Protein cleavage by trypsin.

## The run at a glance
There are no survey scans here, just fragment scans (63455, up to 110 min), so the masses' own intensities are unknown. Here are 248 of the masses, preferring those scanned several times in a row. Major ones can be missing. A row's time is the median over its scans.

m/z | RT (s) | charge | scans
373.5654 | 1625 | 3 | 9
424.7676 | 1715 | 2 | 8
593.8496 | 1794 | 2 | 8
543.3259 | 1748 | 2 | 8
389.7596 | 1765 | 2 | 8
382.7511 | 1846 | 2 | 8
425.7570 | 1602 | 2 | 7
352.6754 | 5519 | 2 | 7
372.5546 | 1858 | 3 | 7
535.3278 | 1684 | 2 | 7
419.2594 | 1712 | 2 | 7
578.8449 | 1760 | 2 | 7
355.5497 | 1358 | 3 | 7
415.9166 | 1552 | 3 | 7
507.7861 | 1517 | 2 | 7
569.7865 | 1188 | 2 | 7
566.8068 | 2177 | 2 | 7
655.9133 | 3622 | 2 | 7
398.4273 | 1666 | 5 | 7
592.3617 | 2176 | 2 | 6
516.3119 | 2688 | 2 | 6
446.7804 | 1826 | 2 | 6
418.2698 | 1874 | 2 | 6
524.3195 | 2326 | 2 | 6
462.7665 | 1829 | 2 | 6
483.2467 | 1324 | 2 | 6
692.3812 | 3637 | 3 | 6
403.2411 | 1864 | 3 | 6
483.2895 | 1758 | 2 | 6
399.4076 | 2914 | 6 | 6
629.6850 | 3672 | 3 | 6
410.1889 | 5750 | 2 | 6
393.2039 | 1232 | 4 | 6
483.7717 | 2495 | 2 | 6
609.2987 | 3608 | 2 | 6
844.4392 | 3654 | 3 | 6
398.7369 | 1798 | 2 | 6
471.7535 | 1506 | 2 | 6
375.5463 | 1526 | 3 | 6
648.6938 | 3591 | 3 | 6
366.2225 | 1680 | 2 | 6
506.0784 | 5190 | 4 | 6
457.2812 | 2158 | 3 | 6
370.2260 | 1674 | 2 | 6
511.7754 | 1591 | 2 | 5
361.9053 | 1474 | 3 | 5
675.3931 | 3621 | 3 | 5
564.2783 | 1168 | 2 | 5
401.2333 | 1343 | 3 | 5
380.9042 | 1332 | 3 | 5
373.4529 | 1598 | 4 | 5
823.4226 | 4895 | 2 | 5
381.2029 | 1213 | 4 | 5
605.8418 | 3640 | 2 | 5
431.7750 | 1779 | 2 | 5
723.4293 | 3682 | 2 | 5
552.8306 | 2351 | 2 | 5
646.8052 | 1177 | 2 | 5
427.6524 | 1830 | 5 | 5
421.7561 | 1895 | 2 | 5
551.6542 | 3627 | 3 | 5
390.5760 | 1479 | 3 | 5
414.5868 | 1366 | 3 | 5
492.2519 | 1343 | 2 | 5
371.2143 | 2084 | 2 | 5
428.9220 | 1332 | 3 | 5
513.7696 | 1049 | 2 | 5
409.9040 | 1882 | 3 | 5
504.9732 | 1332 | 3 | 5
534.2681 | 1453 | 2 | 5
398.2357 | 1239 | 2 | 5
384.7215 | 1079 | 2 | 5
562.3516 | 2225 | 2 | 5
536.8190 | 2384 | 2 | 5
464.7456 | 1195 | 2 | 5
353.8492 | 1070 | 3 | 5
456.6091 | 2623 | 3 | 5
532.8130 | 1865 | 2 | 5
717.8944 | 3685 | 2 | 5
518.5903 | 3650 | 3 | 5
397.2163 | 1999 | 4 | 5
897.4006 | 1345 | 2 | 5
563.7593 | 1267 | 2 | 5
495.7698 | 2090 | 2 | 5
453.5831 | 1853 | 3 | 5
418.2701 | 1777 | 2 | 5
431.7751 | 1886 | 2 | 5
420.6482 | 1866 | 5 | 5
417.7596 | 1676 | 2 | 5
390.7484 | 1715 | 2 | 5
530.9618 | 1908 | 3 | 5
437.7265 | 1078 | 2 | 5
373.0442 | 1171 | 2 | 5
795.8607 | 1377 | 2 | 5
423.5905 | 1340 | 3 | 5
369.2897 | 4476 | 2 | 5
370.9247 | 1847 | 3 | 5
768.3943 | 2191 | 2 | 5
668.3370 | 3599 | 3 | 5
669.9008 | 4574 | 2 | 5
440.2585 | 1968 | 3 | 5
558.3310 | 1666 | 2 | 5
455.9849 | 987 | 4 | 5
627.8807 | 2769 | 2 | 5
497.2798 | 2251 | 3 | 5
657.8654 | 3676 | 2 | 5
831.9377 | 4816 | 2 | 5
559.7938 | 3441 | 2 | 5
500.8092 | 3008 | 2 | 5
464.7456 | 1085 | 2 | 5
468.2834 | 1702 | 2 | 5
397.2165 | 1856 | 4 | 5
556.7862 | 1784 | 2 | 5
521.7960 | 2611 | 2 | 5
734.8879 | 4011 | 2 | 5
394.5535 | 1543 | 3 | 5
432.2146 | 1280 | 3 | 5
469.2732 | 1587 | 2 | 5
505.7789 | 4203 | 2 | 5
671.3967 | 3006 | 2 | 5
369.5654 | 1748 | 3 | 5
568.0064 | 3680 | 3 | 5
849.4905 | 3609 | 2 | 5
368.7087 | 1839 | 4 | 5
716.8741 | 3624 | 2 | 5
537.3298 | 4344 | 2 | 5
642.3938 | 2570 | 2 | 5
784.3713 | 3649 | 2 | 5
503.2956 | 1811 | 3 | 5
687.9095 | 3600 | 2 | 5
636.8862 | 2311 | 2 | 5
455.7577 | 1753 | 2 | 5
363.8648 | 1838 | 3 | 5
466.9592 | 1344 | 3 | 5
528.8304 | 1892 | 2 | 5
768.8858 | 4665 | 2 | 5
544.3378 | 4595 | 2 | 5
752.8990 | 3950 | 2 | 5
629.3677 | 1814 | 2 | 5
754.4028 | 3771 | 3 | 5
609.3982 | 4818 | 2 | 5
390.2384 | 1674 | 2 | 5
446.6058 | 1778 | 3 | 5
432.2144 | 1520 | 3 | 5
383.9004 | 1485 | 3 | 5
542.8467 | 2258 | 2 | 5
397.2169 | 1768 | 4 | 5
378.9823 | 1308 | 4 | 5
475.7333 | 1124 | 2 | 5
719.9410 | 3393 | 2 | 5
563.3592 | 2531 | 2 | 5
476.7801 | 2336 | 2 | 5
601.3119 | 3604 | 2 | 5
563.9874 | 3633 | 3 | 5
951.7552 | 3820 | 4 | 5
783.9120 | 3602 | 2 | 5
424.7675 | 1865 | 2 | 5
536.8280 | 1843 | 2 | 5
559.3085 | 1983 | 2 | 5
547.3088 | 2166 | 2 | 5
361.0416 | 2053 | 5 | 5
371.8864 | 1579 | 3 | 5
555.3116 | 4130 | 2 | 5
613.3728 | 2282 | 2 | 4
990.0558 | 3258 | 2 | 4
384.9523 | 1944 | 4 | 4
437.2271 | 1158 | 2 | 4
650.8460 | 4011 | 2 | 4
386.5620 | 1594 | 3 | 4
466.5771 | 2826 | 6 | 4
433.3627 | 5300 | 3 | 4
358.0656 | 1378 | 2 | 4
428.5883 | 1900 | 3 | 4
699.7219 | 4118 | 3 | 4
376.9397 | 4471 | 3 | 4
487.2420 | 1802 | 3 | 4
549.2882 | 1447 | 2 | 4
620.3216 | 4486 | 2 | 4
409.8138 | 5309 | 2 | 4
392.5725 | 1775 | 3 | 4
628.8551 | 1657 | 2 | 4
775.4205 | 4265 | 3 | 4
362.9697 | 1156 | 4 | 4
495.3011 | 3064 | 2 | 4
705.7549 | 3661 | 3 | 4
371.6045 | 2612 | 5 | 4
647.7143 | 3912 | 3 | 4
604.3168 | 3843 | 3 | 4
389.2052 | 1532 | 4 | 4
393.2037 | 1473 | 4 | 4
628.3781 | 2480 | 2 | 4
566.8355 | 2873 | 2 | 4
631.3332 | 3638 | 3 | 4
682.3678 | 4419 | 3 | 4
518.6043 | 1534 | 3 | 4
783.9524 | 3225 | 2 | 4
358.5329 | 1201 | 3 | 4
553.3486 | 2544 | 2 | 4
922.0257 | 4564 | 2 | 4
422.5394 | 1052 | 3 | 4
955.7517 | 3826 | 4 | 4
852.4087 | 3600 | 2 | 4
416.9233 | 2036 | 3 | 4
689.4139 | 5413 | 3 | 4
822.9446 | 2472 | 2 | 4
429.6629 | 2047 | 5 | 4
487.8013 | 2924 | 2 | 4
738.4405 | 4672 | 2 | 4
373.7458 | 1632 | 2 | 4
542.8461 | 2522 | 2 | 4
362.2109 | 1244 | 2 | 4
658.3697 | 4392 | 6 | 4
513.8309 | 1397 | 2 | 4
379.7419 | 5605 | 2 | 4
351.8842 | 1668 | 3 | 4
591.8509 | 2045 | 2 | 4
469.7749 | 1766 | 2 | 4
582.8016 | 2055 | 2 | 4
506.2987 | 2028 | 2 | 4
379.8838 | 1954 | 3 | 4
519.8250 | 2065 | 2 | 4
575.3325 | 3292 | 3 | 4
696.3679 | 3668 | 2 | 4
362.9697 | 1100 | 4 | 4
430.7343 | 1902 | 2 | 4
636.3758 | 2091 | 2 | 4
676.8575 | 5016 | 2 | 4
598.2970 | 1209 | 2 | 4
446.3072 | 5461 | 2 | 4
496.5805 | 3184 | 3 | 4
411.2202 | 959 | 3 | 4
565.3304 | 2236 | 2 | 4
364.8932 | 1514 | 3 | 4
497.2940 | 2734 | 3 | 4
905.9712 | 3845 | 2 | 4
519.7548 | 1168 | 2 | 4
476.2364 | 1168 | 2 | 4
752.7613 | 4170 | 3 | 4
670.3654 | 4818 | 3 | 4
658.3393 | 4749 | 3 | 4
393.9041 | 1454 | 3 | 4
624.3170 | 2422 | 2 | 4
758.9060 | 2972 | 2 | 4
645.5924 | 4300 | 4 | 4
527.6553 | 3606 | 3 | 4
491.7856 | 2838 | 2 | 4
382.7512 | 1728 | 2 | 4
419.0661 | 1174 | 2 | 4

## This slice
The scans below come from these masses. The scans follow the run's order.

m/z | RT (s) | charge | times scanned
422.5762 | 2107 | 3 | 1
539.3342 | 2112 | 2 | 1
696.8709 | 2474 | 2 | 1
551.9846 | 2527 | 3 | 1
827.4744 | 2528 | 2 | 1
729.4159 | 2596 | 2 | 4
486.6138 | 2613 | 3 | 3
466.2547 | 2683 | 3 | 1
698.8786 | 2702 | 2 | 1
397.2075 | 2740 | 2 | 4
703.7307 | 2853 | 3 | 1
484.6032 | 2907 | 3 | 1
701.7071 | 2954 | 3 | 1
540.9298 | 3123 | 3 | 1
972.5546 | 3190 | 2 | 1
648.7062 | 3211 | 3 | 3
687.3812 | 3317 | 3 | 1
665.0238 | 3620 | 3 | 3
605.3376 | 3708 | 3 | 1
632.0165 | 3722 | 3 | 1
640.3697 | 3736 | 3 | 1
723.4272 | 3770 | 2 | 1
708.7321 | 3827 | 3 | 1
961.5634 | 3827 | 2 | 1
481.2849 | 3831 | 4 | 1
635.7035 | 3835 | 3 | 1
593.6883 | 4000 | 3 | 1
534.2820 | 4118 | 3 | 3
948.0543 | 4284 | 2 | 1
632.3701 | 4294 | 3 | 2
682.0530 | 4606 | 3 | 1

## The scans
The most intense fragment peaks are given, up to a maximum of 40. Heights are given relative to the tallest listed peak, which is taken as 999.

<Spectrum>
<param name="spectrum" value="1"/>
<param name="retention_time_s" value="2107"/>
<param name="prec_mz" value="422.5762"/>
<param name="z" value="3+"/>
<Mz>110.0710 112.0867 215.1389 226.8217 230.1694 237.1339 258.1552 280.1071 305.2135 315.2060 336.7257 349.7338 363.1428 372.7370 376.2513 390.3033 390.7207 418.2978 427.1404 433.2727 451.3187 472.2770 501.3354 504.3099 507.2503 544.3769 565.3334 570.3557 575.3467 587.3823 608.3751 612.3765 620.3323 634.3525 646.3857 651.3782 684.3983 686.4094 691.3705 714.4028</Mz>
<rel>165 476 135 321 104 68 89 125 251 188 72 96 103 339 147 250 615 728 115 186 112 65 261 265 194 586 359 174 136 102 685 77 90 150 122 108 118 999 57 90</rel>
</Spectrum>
Assigned peaks: imm. R-NH3 at 112.09, cleaved tag at 305.21, b1+ at 433.27, b2+ at 504.31, y5+ at 507.25, b3+ at 575.35, y6+ at 620.33, b4+ at 646.39, y7+ at 691.37
Putative IDs:
1. [+304.2071]-QAAALSASSR, 90%

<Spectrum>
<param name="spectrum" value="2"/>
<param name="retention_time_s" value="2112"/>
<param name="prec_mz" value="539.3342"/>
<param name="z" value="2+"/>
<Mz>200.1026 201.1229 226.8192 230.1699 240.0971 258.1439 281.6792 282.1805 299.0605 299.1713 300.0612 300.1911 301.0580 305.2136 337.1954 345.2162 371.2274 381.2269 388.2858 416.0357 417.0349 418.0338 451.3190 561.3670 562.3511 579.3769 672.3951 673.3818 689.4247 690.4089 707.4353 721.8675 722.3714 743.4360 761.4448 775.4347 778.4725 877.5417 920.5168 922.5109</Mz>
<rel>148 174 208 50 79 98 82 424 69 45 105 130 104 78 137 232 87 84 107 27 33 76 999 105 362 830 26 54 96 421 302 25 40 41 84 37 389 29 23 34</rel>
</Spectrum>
Assigned peaks: int. AQ at 200.10, b2+ at 201.12, int. SVA at 258.14, b3-H2O+ at 282.18, int. VAQ at 299.17, b3+ at 300.19, cleaved tag at 305.21, b4+ at 371.23, y4-NH3++ at 381.23, y1+ at 451.32, y2-H2O+ at 561.37, y2-NH3+ at 562.35, y2+ at 579.38, y3-H2O+ at 689.42, y3-NH3+ at 690.41, y3+ at 707.44, y4-NH3+ at 761.44, y4+ at 778.47, y5+ at 877.54
Putative IDs:
1. LSVAQQK[+304.2071], 99%

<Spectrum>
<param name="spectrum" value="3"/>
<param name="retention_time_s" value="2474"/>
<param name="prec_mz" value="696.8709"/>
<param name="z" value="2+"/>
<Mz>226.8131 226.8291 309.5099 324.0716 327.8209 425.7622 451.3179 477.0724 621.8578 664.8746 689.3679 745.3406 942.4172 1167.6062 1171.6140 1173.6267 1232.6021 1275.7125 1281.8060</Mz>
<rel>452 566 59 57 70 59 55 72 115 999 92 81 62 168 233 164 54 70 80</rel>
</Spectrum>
Assigned peaks: -
Putative IDs: no peptide assigned

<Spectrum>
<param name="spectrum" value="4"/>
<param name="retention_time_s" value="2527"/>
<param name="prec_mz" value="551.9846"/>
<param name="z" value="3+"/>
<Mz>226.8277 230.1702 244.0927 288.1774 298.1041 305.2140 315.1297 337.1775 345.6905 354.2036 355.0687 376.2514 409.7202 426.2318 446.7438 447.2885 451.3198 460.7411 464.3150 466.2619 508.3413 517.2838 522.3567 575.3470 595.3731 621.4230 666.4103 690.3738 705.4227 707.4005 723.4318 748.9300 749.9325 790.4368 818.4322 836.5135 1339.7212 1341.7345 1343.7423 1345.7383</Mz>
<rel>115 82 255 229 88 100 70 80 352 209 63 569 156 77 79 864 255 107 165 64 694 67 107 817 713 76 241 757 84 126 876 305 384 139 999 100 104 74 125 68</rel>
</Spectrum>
Assigned peaks: int. QD at 244.09, cleaved tag at 305.21, int. AQD at 315.13, b1+ at 376.25, b2+ at 447.29, y1+ at 451.32, y2+ at 508.34, b3+ at 575.35, y3+ at 595.37, y4+ at 666.41, b4+ at 690.37, y5-H2O+ at 705.42, y5+ at 723.43, a5+ at 790.44, b5+ at 818.43, y6+ at 836.51
Putative IDs:
1. [+304.2071]-AAQDQIGASGK[+304.2071], 99%

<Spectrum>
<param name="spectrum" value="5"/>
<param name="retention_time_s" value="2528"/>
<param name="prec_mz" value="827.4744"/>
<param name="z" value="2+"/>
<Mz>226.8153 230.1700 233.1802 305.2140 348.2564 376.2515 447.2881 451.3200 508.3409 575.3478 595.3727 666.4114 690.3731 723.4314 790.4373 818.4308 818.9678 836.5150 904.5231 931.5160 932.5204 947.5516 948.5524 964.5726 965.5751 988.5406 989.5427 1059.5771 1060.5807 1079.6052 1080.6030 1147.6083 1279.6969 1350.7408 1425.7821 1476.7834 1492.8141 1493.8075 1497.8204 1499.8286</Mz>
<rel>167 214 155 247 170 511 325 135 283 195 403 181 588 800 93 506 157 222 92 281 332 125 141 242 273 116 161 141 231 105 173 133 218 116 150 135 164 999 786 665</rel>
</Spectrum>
Same neutral mass as scan 4, at another charge and at about the same time. Recurring here: that scan's b4+, b5+, y1+, y2+, y3+, y4+, y5+ and y6+.
Assigned peaks: cleaved tag at 305.21, a1+ at 348.26, b1+ at 376.25, b2+ at 447.29, y1+ at 451.32, y2+ at 508.34, b3+ at 575.35, y3+ at 595.37, y4+ at 666.41, b4+ at 690.37, y5+ at 723.43, a5+ at 790.44, b5+ at 818.43, parent-NH3++ at 818.97, y6+ at 836.52, b6+ at 931.52, b6+ 13C at 932.52, y7-NH3+ at 947.55, y7-NH3+ 13C at 948.55, y7+ at 964.57, y7+ 13C at 965.58, b7+ at 988.54, b8+ at 1059.58, y8+ at 1079.61
Putative IDs:
1. [+304.2071]-AAQDQIGASGK[+304.2071], 99%

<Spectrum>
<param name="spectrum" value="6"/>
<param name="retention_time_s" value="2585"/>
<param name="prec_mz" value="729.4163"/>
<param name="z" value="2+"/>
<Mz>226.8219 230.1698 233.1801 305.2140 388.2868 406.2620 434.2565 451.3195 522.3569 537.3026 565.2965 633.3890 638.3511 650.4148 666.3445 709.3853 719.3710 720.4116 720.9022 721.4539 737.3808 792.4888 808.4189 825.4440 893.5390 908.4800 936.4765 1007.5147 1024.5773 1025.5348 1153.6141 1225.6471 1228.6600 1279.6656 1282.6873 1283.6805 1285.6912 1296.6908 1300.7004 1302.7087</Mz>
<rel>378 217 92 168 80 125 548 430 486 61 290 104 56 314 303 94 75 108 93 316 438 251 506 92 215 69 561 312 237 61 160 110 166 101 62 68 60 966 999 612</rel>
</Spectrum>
Assigned peaks: cleaved tag at 305.21, a1+ at 406.26, b1+ at 434.26, y1+ at 451.32, y2+ at 522.36, a2+ at 537.30, b2+ at 565.30, y3-NH3+ at 633.39, a3+ at 638.35, y3+ at 650.41, b3+ at 666.34, a4+ at 709.39, b4-H2O+ at 719.37, parent-H2O++ at 720.41, parent-NH3++ at 720.90, y4+ at 721.45, b4+ at 737.38, y5+ at 792.49, b5+ at 808.42, y6+ at 893.54, a6+ at 908.48, b6+ at 936.48, b7+ at 1007.51, y7+ at 1024.58
Putative IDs:
1. [+304.2071]-EMTAAQAK[+304.2071], 99%

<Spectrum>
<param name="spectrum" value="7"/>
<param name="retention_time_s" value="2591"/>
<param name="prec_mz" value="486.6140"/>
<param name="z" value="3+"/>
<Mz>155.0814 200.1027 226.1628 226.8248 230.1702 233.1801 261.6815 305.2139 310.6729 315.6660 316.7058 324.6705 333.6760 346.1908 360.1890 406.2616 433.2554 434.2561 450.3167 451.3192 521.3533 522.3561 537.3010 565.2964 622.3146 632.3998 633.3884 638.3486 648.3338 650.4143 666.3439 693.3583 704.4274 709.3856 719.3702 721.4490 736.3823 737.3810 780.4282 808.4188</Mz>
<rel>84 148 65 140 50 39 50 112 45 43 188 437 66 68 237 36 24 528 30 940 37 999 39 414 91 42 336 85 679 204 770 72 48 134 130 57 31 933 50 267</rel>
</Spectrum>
Same neutral mass as scan 6, at another charge and at about the same time. The peaks in common include scan 6's b2+, b3+, b4+, b5+, y1+, y2+, y3+ and y4+.
Assigned peaks: int. AQ at 200.10, y1++ at 226.16, y2++ at 261.68, cleaved tag at 305.21, a1+ at 406.26, b1+ at 434.26, y1+ at 451.32, y2+ at 522.36, a2+ at 537.30, b2+ at 565.30, y3-H2O+ at 632.40, y3-NH3+ at 633.39, a3+ at 638.35, b3-H2O+ at 648.33, y3+ at 650.41, b3+ at 666.34, y4-NH3+ at 704.43, a4+ at 709.39, b4-H2O+ at 719.37, y4+ at 721.45, b4+ at 737.38, a5+ at 780.43, b5+ at 808.42
Putative IDs:
1. [+304.2071]-EMTAAQAK[+304.2071], 99%

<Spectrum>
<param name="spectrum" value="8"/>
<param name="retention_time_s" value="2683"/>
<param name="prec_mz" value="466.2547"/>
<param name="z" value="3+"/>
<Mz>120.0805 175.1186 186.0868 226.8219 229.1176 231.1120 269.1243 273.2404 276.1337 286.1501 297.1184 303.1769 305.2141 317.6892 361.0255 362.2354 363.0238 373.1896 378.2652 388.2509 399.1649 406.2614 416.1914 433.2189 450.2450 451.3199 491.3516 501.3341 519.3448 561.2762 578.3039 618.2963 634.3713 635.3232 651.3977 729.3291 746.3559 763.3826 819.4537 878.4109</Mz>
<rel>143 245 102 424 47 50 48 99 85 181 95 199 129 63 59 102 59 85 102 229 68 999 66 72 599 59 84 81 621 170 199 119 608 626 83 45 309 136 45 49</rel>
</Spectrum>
Assigned peaks: imm. F at 120.08, y1+ at 175.12, int. QG at 186.09, int. LD at 229.12, int. QF at 276.13, y2-NH3+ at 286.15, y2+ at 303.18, cleaved tag at 305.21, a1+ at 378.27, b1+ at 406.26, y3-NH3+ at 433.22, y3+ at 450.25, a2+ at 491.35, b2-H2O+ at 501.33, b2+ at 519.34, y4-NH3+ at 561.28, y4+ at 578.30, y5-NH3+ at 618.30, b3+ at 634.37, y5+ at 635.32, y6-NH3+ at 746.36, y6+ at 763.38, b5+ at 819.45, y7+ at 878.41
Putative IDs:
1. [+304.2071]-TLDQGQFQR, 99%

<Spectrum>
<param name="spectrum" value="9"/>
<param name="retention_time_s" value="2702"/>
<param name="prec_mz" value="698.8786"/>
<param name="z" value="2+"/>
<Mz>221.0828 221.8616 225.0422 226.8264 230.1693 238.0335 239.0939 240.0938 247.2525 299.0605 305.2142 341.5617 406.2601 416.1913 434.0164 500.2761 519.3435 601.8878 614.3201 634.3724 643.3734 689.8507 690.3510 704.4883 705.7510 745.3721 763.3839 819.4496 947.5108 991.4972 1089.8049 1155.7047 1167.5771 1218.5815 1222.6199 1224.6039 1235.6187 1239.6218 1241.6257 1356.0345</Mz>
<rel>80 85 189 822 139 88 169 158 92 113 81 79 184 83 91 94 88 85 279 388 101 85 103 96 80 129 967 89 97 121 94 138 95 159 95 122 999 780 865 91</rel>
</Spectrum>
The same neutral mass as scan 8, at another charge and at about the same time. Recurring here: scan 8's b1+, b2+, b3+, b5+ and y6+.
Assigned peaks: cleaved tag at 305.21, b1+ at 406.26, b2+ at 519.34, b3+ at 634.37, y6+ at 763.38, b5+ at 819.45, b6+ at 947.51, y8+ at 991.50, b8+ at 1222.62
Putative IDs:
1. [+304.2071]-TLDQGQFQR, 99%

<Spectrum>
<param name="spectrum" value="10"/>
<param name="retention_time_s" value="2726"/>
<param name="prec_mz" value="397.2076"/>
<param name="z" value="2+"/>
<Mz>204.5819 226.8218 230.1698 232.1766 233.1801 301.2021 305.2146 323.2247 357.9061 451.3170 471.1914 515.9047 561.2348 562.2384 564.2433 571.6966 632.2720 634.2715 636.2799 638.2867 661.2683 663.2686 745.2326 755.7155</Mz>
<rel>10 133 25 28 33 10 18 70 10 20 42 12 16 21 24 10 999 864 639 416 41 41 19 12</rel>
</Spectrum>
Assigned peaks: -
Putative IDs: none found

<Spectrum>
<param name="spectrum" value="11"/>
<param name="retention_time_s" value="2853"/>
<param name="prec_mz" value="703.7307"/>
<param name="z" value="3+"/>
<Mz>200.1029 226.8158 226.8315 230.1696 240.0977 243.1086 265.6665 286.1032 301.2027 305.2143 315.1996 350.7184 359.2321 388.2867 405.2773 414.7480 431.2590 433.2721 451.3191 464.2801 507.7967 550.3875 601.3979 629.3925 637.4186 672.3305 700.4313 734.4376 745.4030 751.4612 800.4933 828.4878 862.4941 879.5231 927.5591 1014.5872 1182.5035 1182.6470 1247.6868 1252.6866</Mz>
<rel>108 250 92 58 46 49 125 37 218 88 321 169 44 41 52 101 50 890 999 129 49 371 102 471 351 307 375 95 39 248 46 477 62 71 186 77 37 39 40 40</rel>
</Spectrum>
Assigned peaks: int. AQ at 200.10, int. QN at 243.11, cleaved tag at 305.21, a1+ at 405.28, y5-H2O++ at 431.26, b1+ at 433.27, y1+ at 451.32, y2+ at 550.39, a3+ at 601.40, b3+ at 629.39, y3+ at 637.42, b4+ at 700.43, y4-NH3+ at 734.44, y4+ at 751.46, a5+ at 800.49, b5+ at 828.49, y5-NH3+ at 862.49, y5+ at 879.52, b6+ at 927.56, b7+ at 1014.59
Putative IDs:
1. [+304.2071]-QPVAQVSSEQNSVK[+304.2071], 99%

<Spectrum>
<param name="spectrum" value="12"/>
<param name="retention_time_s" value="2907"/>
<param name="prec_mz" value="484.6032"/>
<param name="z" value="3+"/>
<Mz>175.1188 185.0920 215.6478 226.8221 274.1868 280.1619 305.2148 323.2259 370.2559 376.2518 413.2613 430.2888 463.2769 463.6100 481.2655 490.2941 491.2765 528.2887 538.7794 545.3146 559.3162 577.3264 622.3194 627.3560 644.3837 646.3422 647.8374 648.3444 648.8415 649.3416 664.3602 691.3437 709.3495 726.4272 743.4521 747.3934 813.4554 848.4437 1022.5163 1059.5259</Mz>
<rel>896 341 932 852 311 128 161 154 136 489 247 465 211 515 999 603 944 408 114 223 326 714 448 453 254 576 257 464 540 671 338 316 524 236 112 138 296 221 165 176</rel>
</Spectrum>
Assigned peaks: y1+ at 175.12, y3++ at 215.65, cleaved tag at 305.21, b1+ at 376.25, y3-NH3+ at 413.26, y3+ at 430.29, y8++ at 481.27, b2+ at 491.28, y4-NH3+ at 528.29, y9++ at 538.78, y4+ at 545.31, b3+ at 622.32, y5-NH3+ at 627.36, y5+ at 644.38, b4-H2O+ at 691.34, b4+ at 709.35, y6-NH3+ at 726.43, y6+ at 743.45, y7-NH3+ at 813.46, b7+ at 1022.52, y9-NH3+ at 1059.53
Putative IDs:
1. [+304.2071]-ADMSVVDVRR, 99%

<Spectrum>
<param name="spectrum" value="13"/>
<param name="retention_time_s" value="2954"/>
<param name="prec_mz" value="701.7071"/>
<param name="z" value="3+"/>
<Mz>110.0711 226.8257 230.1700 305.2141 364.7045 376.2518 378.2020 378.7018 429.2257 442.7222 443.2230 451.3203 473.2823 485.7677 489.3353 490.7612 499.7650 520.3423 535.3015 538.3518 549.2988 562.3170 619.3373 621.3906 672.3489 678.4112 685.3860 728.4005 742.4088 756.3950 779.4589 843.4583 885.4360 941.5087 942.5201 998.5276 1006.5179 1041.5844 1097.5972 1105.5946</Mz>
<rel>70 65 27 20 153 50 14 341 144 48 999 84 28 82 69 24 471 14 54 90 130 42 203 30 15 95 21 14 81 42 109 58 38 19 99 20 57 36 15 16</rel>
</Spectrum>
Assigned peaks: imm. H at 110.07, cleaved tag at 305.21, b5++ at 378.70, b6++ at 443.22, y1+ at 451.32, b7-H2O++ at 490.76, b7++ at 499.77, y2-H2O+ at 520.34, y2+ at 538.35, b8++ at 549.30, b3+ at 562.32, b4+ at 619.34, y3-CH4SO+ at 621.39, b10-H2O++ at 672.35, y4-CH4SO+ at 678.41, y3+ at 685.39, a5+ at 728.40, y4+ at 742.41, b5+ at 756.40, y5-CH4SO+ at 779.46, y5+ at 843.46, b6+ at 885.44, y6-CH4SO+ at 942.52, b7+ at 998.53, y6+ at 1006.52, y7-CH4SO+ at 1041.58, b8+ at 1097.60, y7+ at 1105.59
Putative IDs:
1. [+304.2071]-DAAGHELVYTGM[+15.9949]SK[+304.2071], 99%

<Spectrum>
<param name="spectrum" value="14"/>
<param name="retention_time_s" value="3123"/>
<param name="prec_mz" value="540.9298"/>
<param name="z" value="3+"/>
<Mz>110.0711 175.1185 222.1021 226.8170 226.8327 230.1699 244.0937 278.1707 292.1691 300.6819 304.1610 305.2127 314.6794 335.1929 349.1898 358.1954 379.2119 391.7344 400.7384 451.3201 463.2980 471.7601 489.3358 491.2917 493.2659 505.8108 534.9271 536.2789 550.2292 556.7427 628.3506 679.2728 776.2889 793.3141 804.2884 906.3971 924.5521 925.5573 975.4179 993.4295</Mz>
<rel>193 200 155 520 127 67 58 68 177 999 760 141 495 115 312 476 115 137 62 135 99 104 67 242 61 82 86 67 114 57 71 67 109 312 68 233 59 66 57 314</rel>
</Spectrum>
Assigned peaks: imm. H at 110.07, y1+ at 175.12, int. NE at 244.09, y2+ at 304.16, cleaved tag at 305.21, b2++ at 314.68, b3-H2O++ at 349.19, b3++ at 358.20, a1+ at 463.30, b5++ at 471.76, b1+ at 491.29, parent-H2O+++ at 534.93, b6++ at 536.28, y4+ at 550.23, y9-H2O++ at 556.74, b2+ at 628.35, y5+ at 679.27, y6-NH3+ at 776.29, y6+ at 793.31, y7+ at 906.40, y8-H2O+ at 975.42, y8+ at 993.43
Putative IDs:
1. [+304.2071]-WHSLNEMDER, 99%

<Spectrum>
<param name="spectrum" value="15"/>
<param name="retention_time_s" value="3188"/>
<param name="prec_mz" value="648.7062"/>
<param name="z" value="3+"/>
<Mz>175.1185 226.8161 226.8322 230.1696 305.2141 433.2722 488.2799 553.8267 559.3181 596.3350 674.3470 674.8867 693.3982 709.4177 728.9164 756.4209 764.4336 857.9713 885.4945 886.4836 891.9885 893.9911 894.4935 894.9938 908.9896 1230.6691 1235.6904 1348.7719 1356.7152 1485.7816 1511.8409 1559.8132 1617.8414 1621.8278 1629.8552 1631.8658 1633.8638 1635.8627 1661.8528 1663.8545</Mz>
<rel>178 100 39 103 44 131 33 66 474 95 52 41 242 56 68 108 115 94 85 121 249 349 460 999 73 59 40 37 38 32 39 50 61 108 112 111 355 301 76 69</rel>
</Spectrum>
Assigned peaks: y1+ at 175.12, cleaved tag at 305.21, b1+ at 433.27, y4+ at 488.28, y7++ at 553.83, y5+ at 559.32, b2+ at 596.34, y6+ at 674.35, y9++ at 674.89, b6++ at 693.40, b3+ at 709.42, b7++ at 728.92, y10++ at 756.42, b8++ at 764.43, b10++ at 885.49, y8+ at 1235.69, y9+ at 1348.77, y10+ at 1511.84
Putative IDs:
1. [+304.2071]-QYIEK[+304.2071]DAALER, 99%

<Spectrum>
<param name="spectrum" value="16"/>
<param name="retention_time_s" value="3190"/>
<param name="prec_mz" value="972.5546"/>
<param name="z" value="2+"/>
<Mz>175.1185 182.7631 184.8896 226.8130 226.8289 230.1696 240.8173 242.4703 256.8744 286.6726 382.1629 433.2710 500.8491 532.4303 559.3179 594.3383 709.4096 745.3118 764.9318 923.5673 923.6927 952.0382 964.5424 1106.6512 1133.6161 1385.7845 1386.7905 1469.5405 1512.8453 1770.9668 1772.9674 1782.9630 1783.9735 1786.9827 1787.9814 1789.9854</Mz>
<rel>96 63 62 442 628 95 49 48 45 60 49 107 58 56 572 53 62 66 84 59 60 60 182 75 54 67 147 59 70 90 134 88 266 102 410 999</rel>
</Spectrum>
Same neutral mass as scan 15, at another charge and at about the same time. Shared peaks include scan 15's b1+, y1+ and y5+.
Assigned peaks: y1+ at 175.12, b1+ at 433.27, y5+ at 559.32, y7+ at 1106.65, b6+ at 1385.78
Putative IDs:
1. [+304.2071]-QYIEK[+304.2071]DAALER, 99%

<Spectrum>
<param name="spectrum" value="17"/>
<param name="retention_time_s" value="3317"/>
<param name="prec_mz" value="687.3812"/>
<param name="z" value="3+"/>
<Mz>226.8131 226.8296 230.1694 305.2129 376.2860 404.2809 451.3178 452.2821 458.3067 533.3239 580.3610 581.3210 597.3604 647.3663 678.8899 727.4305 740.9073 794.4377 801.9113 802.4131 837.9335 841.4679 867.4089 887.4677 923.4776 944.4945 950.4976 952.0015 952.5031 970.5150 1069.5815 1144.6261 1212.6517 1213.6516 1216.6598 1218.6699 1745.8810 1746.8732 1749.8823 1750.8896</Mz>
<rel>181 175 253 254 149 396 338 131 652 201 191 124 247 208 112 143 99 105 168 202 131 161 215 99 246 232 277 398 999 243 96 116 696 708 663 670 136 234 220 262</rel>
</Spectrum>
Assigned peaks: cleaved tag at 305.21, b1+ at 452.28, y4+ at 458.31, b2+ at 581.32, y8++ at 597.36, b9++ at 801.91, b9++ 13C at 802.41, b5+ at 867.41
Putative IDs:
1. [+304.2071]-FEGNDTSK[+304.2071]DAVLR, 90%

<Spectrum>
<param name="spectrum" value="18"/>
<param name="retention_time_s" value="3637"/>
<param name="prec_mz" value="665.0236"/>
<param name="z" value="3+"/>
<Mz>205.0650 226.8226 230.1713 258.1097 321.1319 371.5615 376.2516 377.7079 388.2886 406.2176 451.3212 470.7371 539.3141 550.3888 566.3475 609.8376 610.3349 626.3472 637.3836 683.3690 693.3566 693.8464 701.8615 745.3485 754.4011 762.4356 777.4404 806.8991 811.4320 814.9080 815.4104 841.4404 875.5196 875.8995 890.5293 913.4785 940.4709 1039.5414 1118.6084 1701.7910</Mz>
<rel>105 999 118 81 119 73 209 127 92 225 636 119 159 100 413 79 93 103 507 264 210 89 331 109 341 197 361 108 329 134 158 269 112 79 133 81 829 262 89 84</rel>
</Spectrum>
Assigned peaks: int. GM[+15.9949] at 205.07, int. AGE at 258.11, b1+ at 376.25, y1+ at 451.32, b2+ at 539.31, y2+ at 566.35, b3+ at 626.35, y3+ at 637.38, b4+ at 683.37, b5+ at 754.40, y5-CH4SO+ at 777.44, b6+ at 811.43, y5+ at 841.44, y6-CH4SO+ at 890.53, b7+ at 940.47, b8+ at 1039.54
Putative IDs:
1. [+304.2071]-AYSGAGEVLGM[+15.9949]ADK[+304.2071], 99%

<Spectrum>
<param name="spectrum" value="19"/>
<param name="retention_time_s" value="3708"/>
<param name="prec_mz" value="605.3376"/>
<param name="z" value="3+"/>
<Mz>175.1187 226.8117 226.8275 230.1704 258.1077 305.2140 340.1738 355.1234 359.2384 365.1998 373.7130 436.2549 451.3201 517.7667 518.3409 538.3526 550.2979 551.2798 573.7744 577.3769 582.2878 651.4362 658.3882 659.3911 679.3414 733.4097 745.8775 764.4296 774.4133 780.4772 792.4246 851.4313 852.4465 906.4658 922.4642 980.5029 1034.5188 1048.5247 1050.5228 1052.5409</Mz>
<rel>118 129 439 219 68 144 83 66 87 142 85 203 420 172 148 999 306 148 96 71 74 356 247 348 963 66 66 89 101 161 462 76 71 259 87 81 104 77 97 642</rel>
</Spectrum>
Assigned peaks: int. QE at 258.11, cleaved tag at 305.21, b1+ at 436.25, y1+ at 451.32, y2+ at 538.35, b2+ at 550.30, y3+ at 651.44, b3+ at 679.34, a4+ at 764.43, b4-H2O+ at 774.41, y4+ at 780.48, b4+ at 792.42, b5+ at 906.47, b6+ at 1034.52
Putative IDs:
1. [+304.2071]-MNELNQEISK[+304.2071], 99%

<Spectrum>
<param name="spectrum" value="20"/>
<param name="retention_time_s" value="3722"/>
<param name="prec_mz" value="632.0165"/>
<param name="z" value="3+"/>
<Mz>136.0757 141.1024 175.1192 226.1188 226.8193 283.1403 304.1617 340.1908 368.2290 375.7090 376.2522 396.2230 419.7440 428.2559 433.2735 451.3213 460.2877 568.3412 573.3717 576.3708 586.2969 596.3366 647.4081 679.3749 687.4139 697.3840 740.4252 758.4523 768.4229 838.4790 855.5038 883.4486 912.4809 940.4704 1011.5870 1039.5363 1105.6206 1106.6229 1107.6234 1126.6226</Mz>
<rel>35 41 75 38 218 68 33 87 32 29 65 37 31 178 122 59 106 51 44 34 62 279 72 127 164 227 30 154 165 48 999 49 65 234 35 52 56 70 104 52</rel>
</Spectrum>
Assigned peaks: imm. Y at 136.08, y1+ at 175.12, int. PAN at 283.14, b1+ at 376.25, int. PANI at 396.22, y8-NH3++ at 419.74, y8++ at 428.26, b2+ at 433.27, y4+ at 460.29, a3+ at 568.34, y5+ at 573.37, b3+ at 596.34, b4-H2O+ at 679.37, y6+ at 687.41, b4+ at 697.38, a5+ at 740.43, y7+ at 758.45, b5+ at 768.42, y8-NH3+ at 838.48, y8+ at 855.50, b6+ at 883.45, a7+ at 912.48, b7+ at 940.47, y10+ at 1011.59, b8+ at 1039.54, y11+ at 1126.62
Putative IDs:
1. [+304.2071]-AGYTAN[+0.9840]GVPANISVVR, 99%

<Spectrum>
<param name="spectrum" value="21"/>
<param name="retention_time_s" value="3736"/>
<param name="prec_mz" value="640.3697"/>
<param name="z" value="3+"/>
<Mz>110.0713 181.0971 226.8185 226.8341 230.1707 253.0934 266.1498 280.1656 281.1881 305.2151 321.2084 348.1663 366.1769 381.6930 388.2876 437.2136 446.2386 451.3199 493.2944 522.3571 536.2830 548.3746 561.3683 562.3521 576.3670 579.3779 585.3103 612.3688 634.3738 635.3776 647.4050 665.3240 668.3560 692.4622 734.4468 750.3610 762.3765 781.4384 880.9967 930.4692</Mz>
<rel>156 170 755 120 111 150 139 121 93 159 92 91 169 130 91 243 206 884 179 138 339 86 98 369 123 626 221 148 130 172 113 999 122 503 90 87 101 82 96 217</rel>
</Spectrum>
Assigned peaks: imm. H at 110.07, b2+ at 253.09, int. PPA at 266.15, cleaved tag at 305.22, b3-H2O+ at 348.17, b3+ at 366.18, b7++ at 381.69, b4+ at 437.21, y1+ at 451.32, b5+ at 536.28, y2-H2O+ at 561.37, y2-NH3+ at 562.35, y2+ at 579.38, b6+ at 665.32, y3+ at 692.46, b7+ at 762.38, b9+ at 930.47
Putative IDs:
1. HDLAVEPPAPTVLQK[+304.2071], 99%

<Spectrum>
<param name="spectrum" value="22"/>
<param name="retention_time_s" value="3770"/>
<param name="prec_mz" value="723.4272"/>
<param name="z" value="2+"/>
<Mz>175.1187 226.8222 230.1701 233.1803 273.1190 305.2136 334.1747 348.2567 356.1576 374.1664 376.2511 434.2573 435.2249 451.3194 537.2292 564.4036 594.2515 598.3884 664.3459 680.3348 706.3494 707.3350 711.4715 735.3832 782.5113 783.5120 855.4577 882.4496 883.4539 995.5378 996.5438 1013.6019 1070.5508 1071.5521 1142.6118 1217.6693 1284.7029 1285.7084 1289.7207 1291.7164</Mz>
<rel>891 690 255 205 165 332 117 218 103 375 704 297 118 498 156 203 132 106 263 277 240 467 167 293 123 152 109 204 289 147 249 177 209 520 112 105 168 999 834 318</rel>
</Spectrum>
Assigned peaks: cleaved tag at 305.21, b1+ at 434.26, y1+ at 451.32, y2+ at 564.40, b3+ at 664.35, y3+ at 711.47, b4+ at 735.38, y4+ at 782.51, b5+ at 882.45, b6+ at 995.54
Putative IDs:
1. [+304.2071]-ETEAFLK[+304.2071], 99%

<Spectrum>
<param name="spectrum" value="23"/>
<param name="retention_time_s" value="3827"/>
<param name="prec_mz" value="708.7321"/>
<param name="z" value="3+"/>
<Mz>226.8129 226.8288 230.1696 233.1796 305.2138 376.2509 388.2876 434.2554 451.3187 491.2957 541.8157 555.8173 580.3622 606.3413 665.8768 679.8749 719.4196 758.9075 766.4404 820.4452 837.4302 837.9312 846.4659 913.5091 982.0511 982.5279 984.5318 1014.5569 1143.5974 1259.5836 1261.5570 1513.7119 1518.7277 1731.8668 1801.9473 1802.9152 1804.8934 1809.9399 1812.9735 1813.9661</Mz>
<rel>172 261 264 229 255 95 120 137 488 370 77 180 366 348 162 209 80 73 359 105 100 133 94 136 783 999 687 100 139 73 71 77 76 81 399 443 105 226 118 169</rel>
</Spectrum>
Assigned peaks: cleaved tag at 305.21, b1+ at 434.26, y1+ at 451.32, b3++ at 491.30, b4++ at 555.82, y2+ at 580.36, b5++ at 606.34, b6++ at 679.87, y3+ at 766.44, b8++ at 837.43, b8++ 13C at 837.93, y4+ at 913.51, y5+ at 1014.56, y6+ at 1143.60
Putative IDs:
1. [+304.2071]-EK[+304.2071]DETFWEK[+304.2071], 99%

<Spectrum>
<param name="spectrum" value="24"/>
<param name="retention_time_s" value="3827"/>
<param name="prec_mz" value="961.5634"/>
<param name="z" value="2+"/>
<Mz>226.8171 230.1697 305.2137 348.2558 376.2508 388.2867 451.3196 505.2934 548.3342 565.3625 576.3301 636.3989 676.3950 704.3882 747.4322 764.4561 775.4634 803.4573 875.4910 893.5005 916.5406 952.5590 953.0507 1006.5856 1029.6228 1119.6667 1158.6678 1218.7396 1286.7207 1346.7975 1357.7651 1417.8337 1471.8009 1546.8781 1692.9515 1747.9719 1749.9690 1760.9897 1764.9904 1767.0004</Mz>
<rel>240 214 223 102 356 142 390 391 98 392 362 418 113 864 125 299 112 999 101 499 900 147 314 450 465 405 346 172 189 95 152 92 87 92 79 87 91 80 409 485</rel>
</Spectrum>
Assigned peaks: cleaved tag at 305.21, a1+ at 348.26, b1+ at 376.25, y1+ at 451.32, b2+ at 505.29, a3+ at 548.33, y2+ at 565.36, b3+ at 576.33, y3+ at 636.40, a4+ at 676.40, b4+ at 704.39, y4-NH3+ at 747.43, y4+ at 764.46, a5+ at 775.46, b5+ at 803.46, y5-H2O+ at 875.49, y5+ at 893.50, b6+ at 916.54, parent-H2O++ at 952.56, parent-NH3++ at 953.05, y6+ at 1006.59, b7+ at 1029.62, y7+ at 1119.67, b8+ at 1158.67, y8+ at 1218.74, b9+ at 1286.72, y9+ at 1346.80, b10+ at 1357.77, y10+ at 1417.83, b11+ at 1471.80, y11+ at 1546.88
Putative IDs:
1. [+304.2071]-AEAQVIIEQANK[+304.2071], 99%

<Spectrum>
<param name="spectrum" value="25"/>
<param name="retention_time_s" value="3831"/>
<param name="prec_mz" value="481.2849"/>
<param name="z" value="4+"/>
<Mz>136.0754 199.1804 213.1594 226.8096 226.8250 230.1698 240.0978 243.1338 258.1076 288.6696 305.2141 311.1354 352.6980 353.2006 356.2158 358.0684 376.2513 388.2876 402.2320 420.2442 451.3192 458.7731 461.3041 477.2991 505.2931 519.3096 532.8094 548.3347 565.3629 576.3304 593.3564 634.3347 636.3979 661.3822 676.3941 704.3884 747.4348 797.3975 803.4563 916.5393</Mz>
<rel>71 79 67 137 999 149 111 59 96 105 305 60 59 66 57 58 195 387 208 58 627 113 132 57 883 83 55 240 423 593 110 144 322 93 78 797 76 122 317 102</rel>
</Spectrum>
Same neutral mass as scan 24, in a different charge state and at about the same time. Recurring here: that scan's b2+, b3+, b4+, b5+, b6+, y1+, y2+ and y3+.
Assigned peaks: int. VI at 213.16, int. EQ-H2O at 240.10, int. IE at 243.13, int. EQ at 258.11, cleaved tag at 305.21, int. IIE at 356.22, b1+ at 376.25, y1+ at 451.32, a2+ at 477.30, b2+ at 505.29, a3+ at 548.33, y2+ at 565.36, b3+ at 576.33, y3+ at 636.40, a4+ at 676.39, b4+ at 704.39, y4-NH3+ at 747.43, b5+ at 803.46, b6+ at 916.54
Putative IDs:
1. [+304.2071]-AEAQVIIEQANK[+304.2071], 99%

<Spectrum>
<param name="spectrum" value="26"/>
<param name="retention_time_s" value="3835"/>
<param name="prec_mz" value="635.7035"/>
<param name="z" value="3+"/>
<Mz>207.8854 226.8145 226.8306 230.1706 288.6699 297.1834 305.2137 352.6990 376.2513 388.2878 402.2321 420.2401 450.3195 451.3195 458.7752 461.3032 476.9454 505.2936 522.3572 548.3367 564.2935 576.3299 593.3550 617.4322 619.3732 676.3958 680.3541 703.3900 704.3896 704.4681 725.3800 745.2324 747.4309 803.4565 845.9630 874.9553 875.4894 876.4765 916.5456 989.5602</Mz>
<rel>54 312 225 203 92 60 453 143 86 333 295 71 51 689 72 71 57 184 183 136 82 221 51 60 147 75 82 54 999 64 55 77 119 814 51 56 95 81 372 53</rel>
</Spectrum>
Compared with scan 25, this peptide measures about 17.02 Da lighter. The peaks in common include that scan's b1+, b2+, b3+, b4+, b5+, b6+ and y1+. Moved by the same mass: scan 25's y2+ to 548.34, y3+ to 619.37.
Assigned peaks: cleaved tag at 305.21, b1+ at 376.25, y1+ at 451.32, b2+ at 505.29, y2+ at 548.34, b3+ at 576.33, y3+ at 619.37, a4+ at 676.40, b4+ at 704.39, y4+ at 747.43, b5+ at 803.46, y5+ at 876.48, b6+ at 916.55, y6+ at 989.56
Putative IDs:
1. [+304.2071]-AEAQVIIEQAN[-17.0265]K[+304.2071], 75%
2. anything else, 25%

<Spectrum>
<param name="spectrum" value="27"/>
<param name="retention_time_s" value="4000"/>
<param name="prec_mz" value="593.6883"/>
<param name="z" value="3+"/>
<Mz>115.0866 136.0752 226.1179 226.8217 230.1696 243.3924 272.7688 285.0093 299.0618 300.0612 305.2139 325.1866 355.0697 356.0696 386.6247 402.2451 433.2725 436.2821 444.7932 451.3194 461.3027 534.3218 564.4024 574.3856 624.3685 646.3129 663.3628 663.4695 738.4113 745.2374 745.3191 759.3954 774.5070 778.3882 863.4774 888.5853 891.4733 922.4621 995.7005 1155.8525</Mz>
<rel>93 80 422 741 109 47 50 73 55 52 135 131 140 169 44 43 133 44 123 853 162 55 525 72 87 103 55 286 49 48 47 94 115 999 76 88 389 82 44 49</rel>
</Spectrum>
Assigned peaks: int. PQ at 226.12, cleaved tag at 305.21, int. PQV at 325.19, b1+ at 433.27, y5-NH3++ at 436.28, y5++ at 444.79, y1+ at 451.32, b2+ at 534.32, y2+ at 564.40, b3+ at 663.36, y3+ at 663.47, y4-NH3+ at 774.51, b4+ at 778.39, a5+ at 863.48, y5+ at 888.59, b5+ at 891.47
Putative IDs:
1. [+304.2071]-QTEDIPQVLK[+304.2071], 99%

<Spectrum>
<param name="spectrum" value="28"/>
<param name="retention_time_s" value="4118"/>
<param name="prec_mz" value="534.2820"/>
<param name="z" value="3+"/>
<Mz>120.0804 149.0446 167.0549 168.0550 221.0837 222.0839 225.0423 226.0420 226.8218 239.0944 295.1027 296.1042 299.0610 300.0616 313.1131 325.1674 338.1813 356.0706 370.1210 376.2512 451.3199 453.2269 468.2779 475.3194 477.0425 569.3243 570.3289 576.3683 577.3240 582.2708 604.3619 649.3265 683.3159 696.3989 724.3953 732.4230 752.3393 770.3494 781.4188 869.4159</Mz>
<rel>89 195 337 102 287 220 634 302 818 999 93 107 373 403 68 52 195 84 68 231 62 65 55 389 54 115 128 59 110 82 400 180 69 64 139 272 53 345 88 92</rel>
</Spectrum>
Assigned peaks: imm. F at 120.08, b1+ at 376.25, y3+ at 453.23, b2+ at 475.32, a3+ at 576.37, y4+ at 582.27, b3+ at 604.36, y5+ at 683.32, b4+ at 732.42, y6-H2O+ at 752.34, y6+ at 770.35, y7+ at 869.42
Putative IDs:
1. [+304.2071]-AVEQVSTEMFR, 99%

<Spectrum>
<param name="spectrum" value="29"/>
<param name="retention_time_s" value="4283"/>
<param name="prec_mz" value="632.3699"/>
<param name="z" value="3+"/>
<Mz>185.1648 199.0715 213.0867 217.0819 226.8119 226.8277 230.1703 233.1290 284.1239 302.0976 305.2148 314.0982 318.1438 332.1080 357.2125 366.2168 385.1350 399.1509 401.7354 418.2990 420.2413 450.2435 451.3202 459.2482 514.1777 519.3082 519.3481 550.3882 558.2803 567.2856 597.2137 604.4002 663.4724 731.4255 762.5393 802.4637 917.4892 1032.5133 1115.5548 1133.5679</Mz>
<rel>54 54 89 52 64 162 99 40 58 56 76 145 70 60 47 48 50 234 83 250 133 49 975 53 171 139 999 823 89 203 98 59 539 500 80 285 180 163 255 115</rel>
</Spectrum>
Assigned peaks: int. DT-H2O at 199.07, int. PD at 213.09, int. DT at 217.08, int. PDA at 284.12, int. DAD at 302.10, cleaved tag at 305.21, int. DDT-H2O at 314.10, int. DDT at 332.11, int. PDAD at 399.15, b1+ at 418.30, y1+ at 451.32, int. PDADD at 514.18, b2+ at 519.35, y2+ at 550.39, y3+ at 663.47, b4+ at 731.43, y4+ at 762.54, b5+ at 802.46, b6+ at 917.49, b7+ at 1032.51, b8-H2O+ at 1115.55, b8+ at 1133.57
Putative IDs:
1. [+304.2071]-LTPDADDTVLVK[+304.2071], 99%

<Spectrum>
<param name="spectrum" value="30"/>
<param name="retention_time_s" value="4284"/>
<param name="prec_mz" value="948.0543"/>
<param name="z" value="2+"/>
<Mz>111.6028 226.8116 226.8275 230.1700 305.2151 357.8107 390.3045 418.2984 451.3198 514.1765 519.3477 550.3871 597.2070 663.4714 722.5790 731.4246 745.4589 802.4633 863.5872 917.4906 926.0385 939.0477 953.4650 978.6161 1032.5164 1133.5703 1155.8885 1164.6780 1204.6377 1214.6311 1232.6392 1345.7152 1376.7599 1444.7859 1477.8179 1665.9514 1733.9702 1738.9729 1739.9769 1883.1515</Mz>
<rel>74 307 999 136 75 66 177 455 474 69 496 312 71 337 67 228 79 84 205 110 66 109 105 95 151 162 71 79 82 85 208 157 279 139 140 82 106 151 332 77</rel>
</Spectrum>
The same neutral mass as scan 29, at another charge and at about the same time. Shared peaks include that scan's b4+, b5+, b6+, b7+, b8+, y1+, y2+ and y3+.
Assigned peaks: cleaved tag at 305.22, a1+ at 390.30, b1+ at 418.30, y1+ at 451.32, int. PDADD at 514.18, b2+ at 519.35, y2+ at 550.39, y3+ at 663.47, b4+ at 731.42, b5+ at 802.46, y5+ at 863.59, b6+ at 917.49, parent-H2O++ at 939.05, y6+ at 978.62, b7+ at 1032.52, b8+ at 1133.57, y8+ at 1164.68, a9+ at 1204.64, b9-H2O+ at 1214.63, b9+ at 1232.64, b10+ at 1345.72, y10+ at 1376.76, b11+ at 1444.79, y11+ at 1477.82
Putative IDs:
1. [+304.2071]-LTPDADDTVLVK[+304.2071], 99%

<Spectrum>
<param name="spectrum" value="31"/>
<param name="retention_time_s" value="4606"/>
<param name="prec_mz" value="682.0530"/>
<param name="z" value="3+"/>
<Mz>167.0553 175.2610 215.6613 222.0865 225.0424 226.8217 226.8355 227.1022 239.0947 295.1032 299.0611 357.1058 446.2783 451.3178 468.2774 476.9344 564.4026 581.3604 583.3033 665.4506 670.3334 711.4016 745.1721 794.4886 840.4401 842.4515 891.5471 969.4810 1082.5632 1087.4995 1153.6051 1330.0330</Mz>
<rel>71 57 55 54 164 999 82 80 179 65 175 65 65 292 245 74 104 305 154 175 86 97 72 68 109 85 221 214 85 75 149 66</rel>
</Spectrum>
Assigned peaks: int. PE at 227.10, y5++ at 446.28, y1+ at 451.32, b1+ at 468.28, y2+ at 564.40, b2+ at 583.30, y3+ at 665.45, b3+ at 670.33, y4+ at 794.49, b5+ at 840.44, y5+ at 891.55, b6+ at 969.48, b7+ at 1082.56, b8+ at 1153.61
Putative IDs:
1. [+304.2071]-YN[+0.9840]SLGELAPETLK[+304.2071], 99%

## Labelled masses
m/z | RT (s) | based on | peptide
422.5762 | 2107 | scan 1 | [+304.2071]-QAAALSASSR
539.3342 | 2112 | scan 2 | LSVAQQK[+304.2071]
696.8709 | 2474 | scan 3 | unassigned
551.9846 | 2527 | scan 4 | [+304.2071]-AAQDQIGASGK[+304.2071]
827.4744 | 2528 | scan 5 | [+304.2071]-AAQDQIGASGK[+304.2071]
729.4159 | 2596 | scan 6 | [+304.2071]-EMTAAQAK[+304.2071]
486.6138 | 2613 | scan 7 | [+304.2071]-EMTAAQAK[+304.2071]
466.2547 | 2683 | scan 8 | [+304.2071]-TLDQGQFQR
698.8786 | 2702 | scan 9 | [+304.2071]-TLDQGQFQR
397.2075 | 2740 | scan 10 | unassigned
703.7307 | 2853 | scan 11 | [+304.2071]-QPVAQVSSEQNSVK[+304.2071]
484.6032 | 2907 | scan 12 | [+304.2071]-ADMSVVDVRR
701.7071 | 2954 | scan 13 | [+304.2071]-DAAGHELVYTGM[+15.9949]SK[+304.2071]
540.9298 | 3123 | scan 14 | [+304.2071]-WHSLNEMDER
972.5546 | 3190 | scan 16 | [+304.2071]-QYIEK[+304.2071]DAALER
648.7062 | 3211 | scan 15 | [+304.2071]-QYIEK[+304.2071]DAALER
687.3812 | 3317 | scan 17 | [+304.2071]-FEGNDTSK[+304.2071]DAVLR
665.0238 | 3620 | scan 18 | [+304.2071]-AYSGAGEVLGM[+15.9949]ADK[+304.2071]
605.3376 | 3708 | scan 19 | [+304.2071]-MNELNQEISK[+304.2071]
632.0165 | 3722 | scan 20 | [+304.2071]-AGYTAN[+0.9840]GVPANISVVR
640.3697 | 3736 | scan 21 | HDLAVEPPAPTVLQK[+304.2071]
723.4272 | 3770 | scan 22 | [+304.2071]-ETEAFLK[+304.2071]
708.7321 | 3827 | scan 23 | [+304.2071]-EK[+304.2071]DETFWEK[+304.2071]
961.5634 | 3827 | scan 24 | [+304.2071]-AEAQVIIEQANK[+304.2071]
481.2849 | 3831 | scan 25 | [+304.2071]-AEAQVIIEQANK[+304.2071]
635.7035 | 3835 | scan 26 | [+304.2071]-AEAQVIIEQAN[-17.0265]K[+304.2071] (uncertain)
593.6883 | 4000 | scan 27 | [+304.2071]-QTEDIPQVLK[+304.2071]
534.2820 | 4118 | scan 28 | [+304.2071]-AVEQVSTEMFR
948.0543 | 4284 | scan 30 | [+304.2071]-LTPDADDTVLVK[+304.2071]
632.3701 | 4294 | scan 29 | [+304.2071]-LTPDADDTVLVK[+304.2071]
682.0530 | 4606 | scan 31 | [+304.2071]-YN[+0.9840]SLGELAPETLK[+304.2071]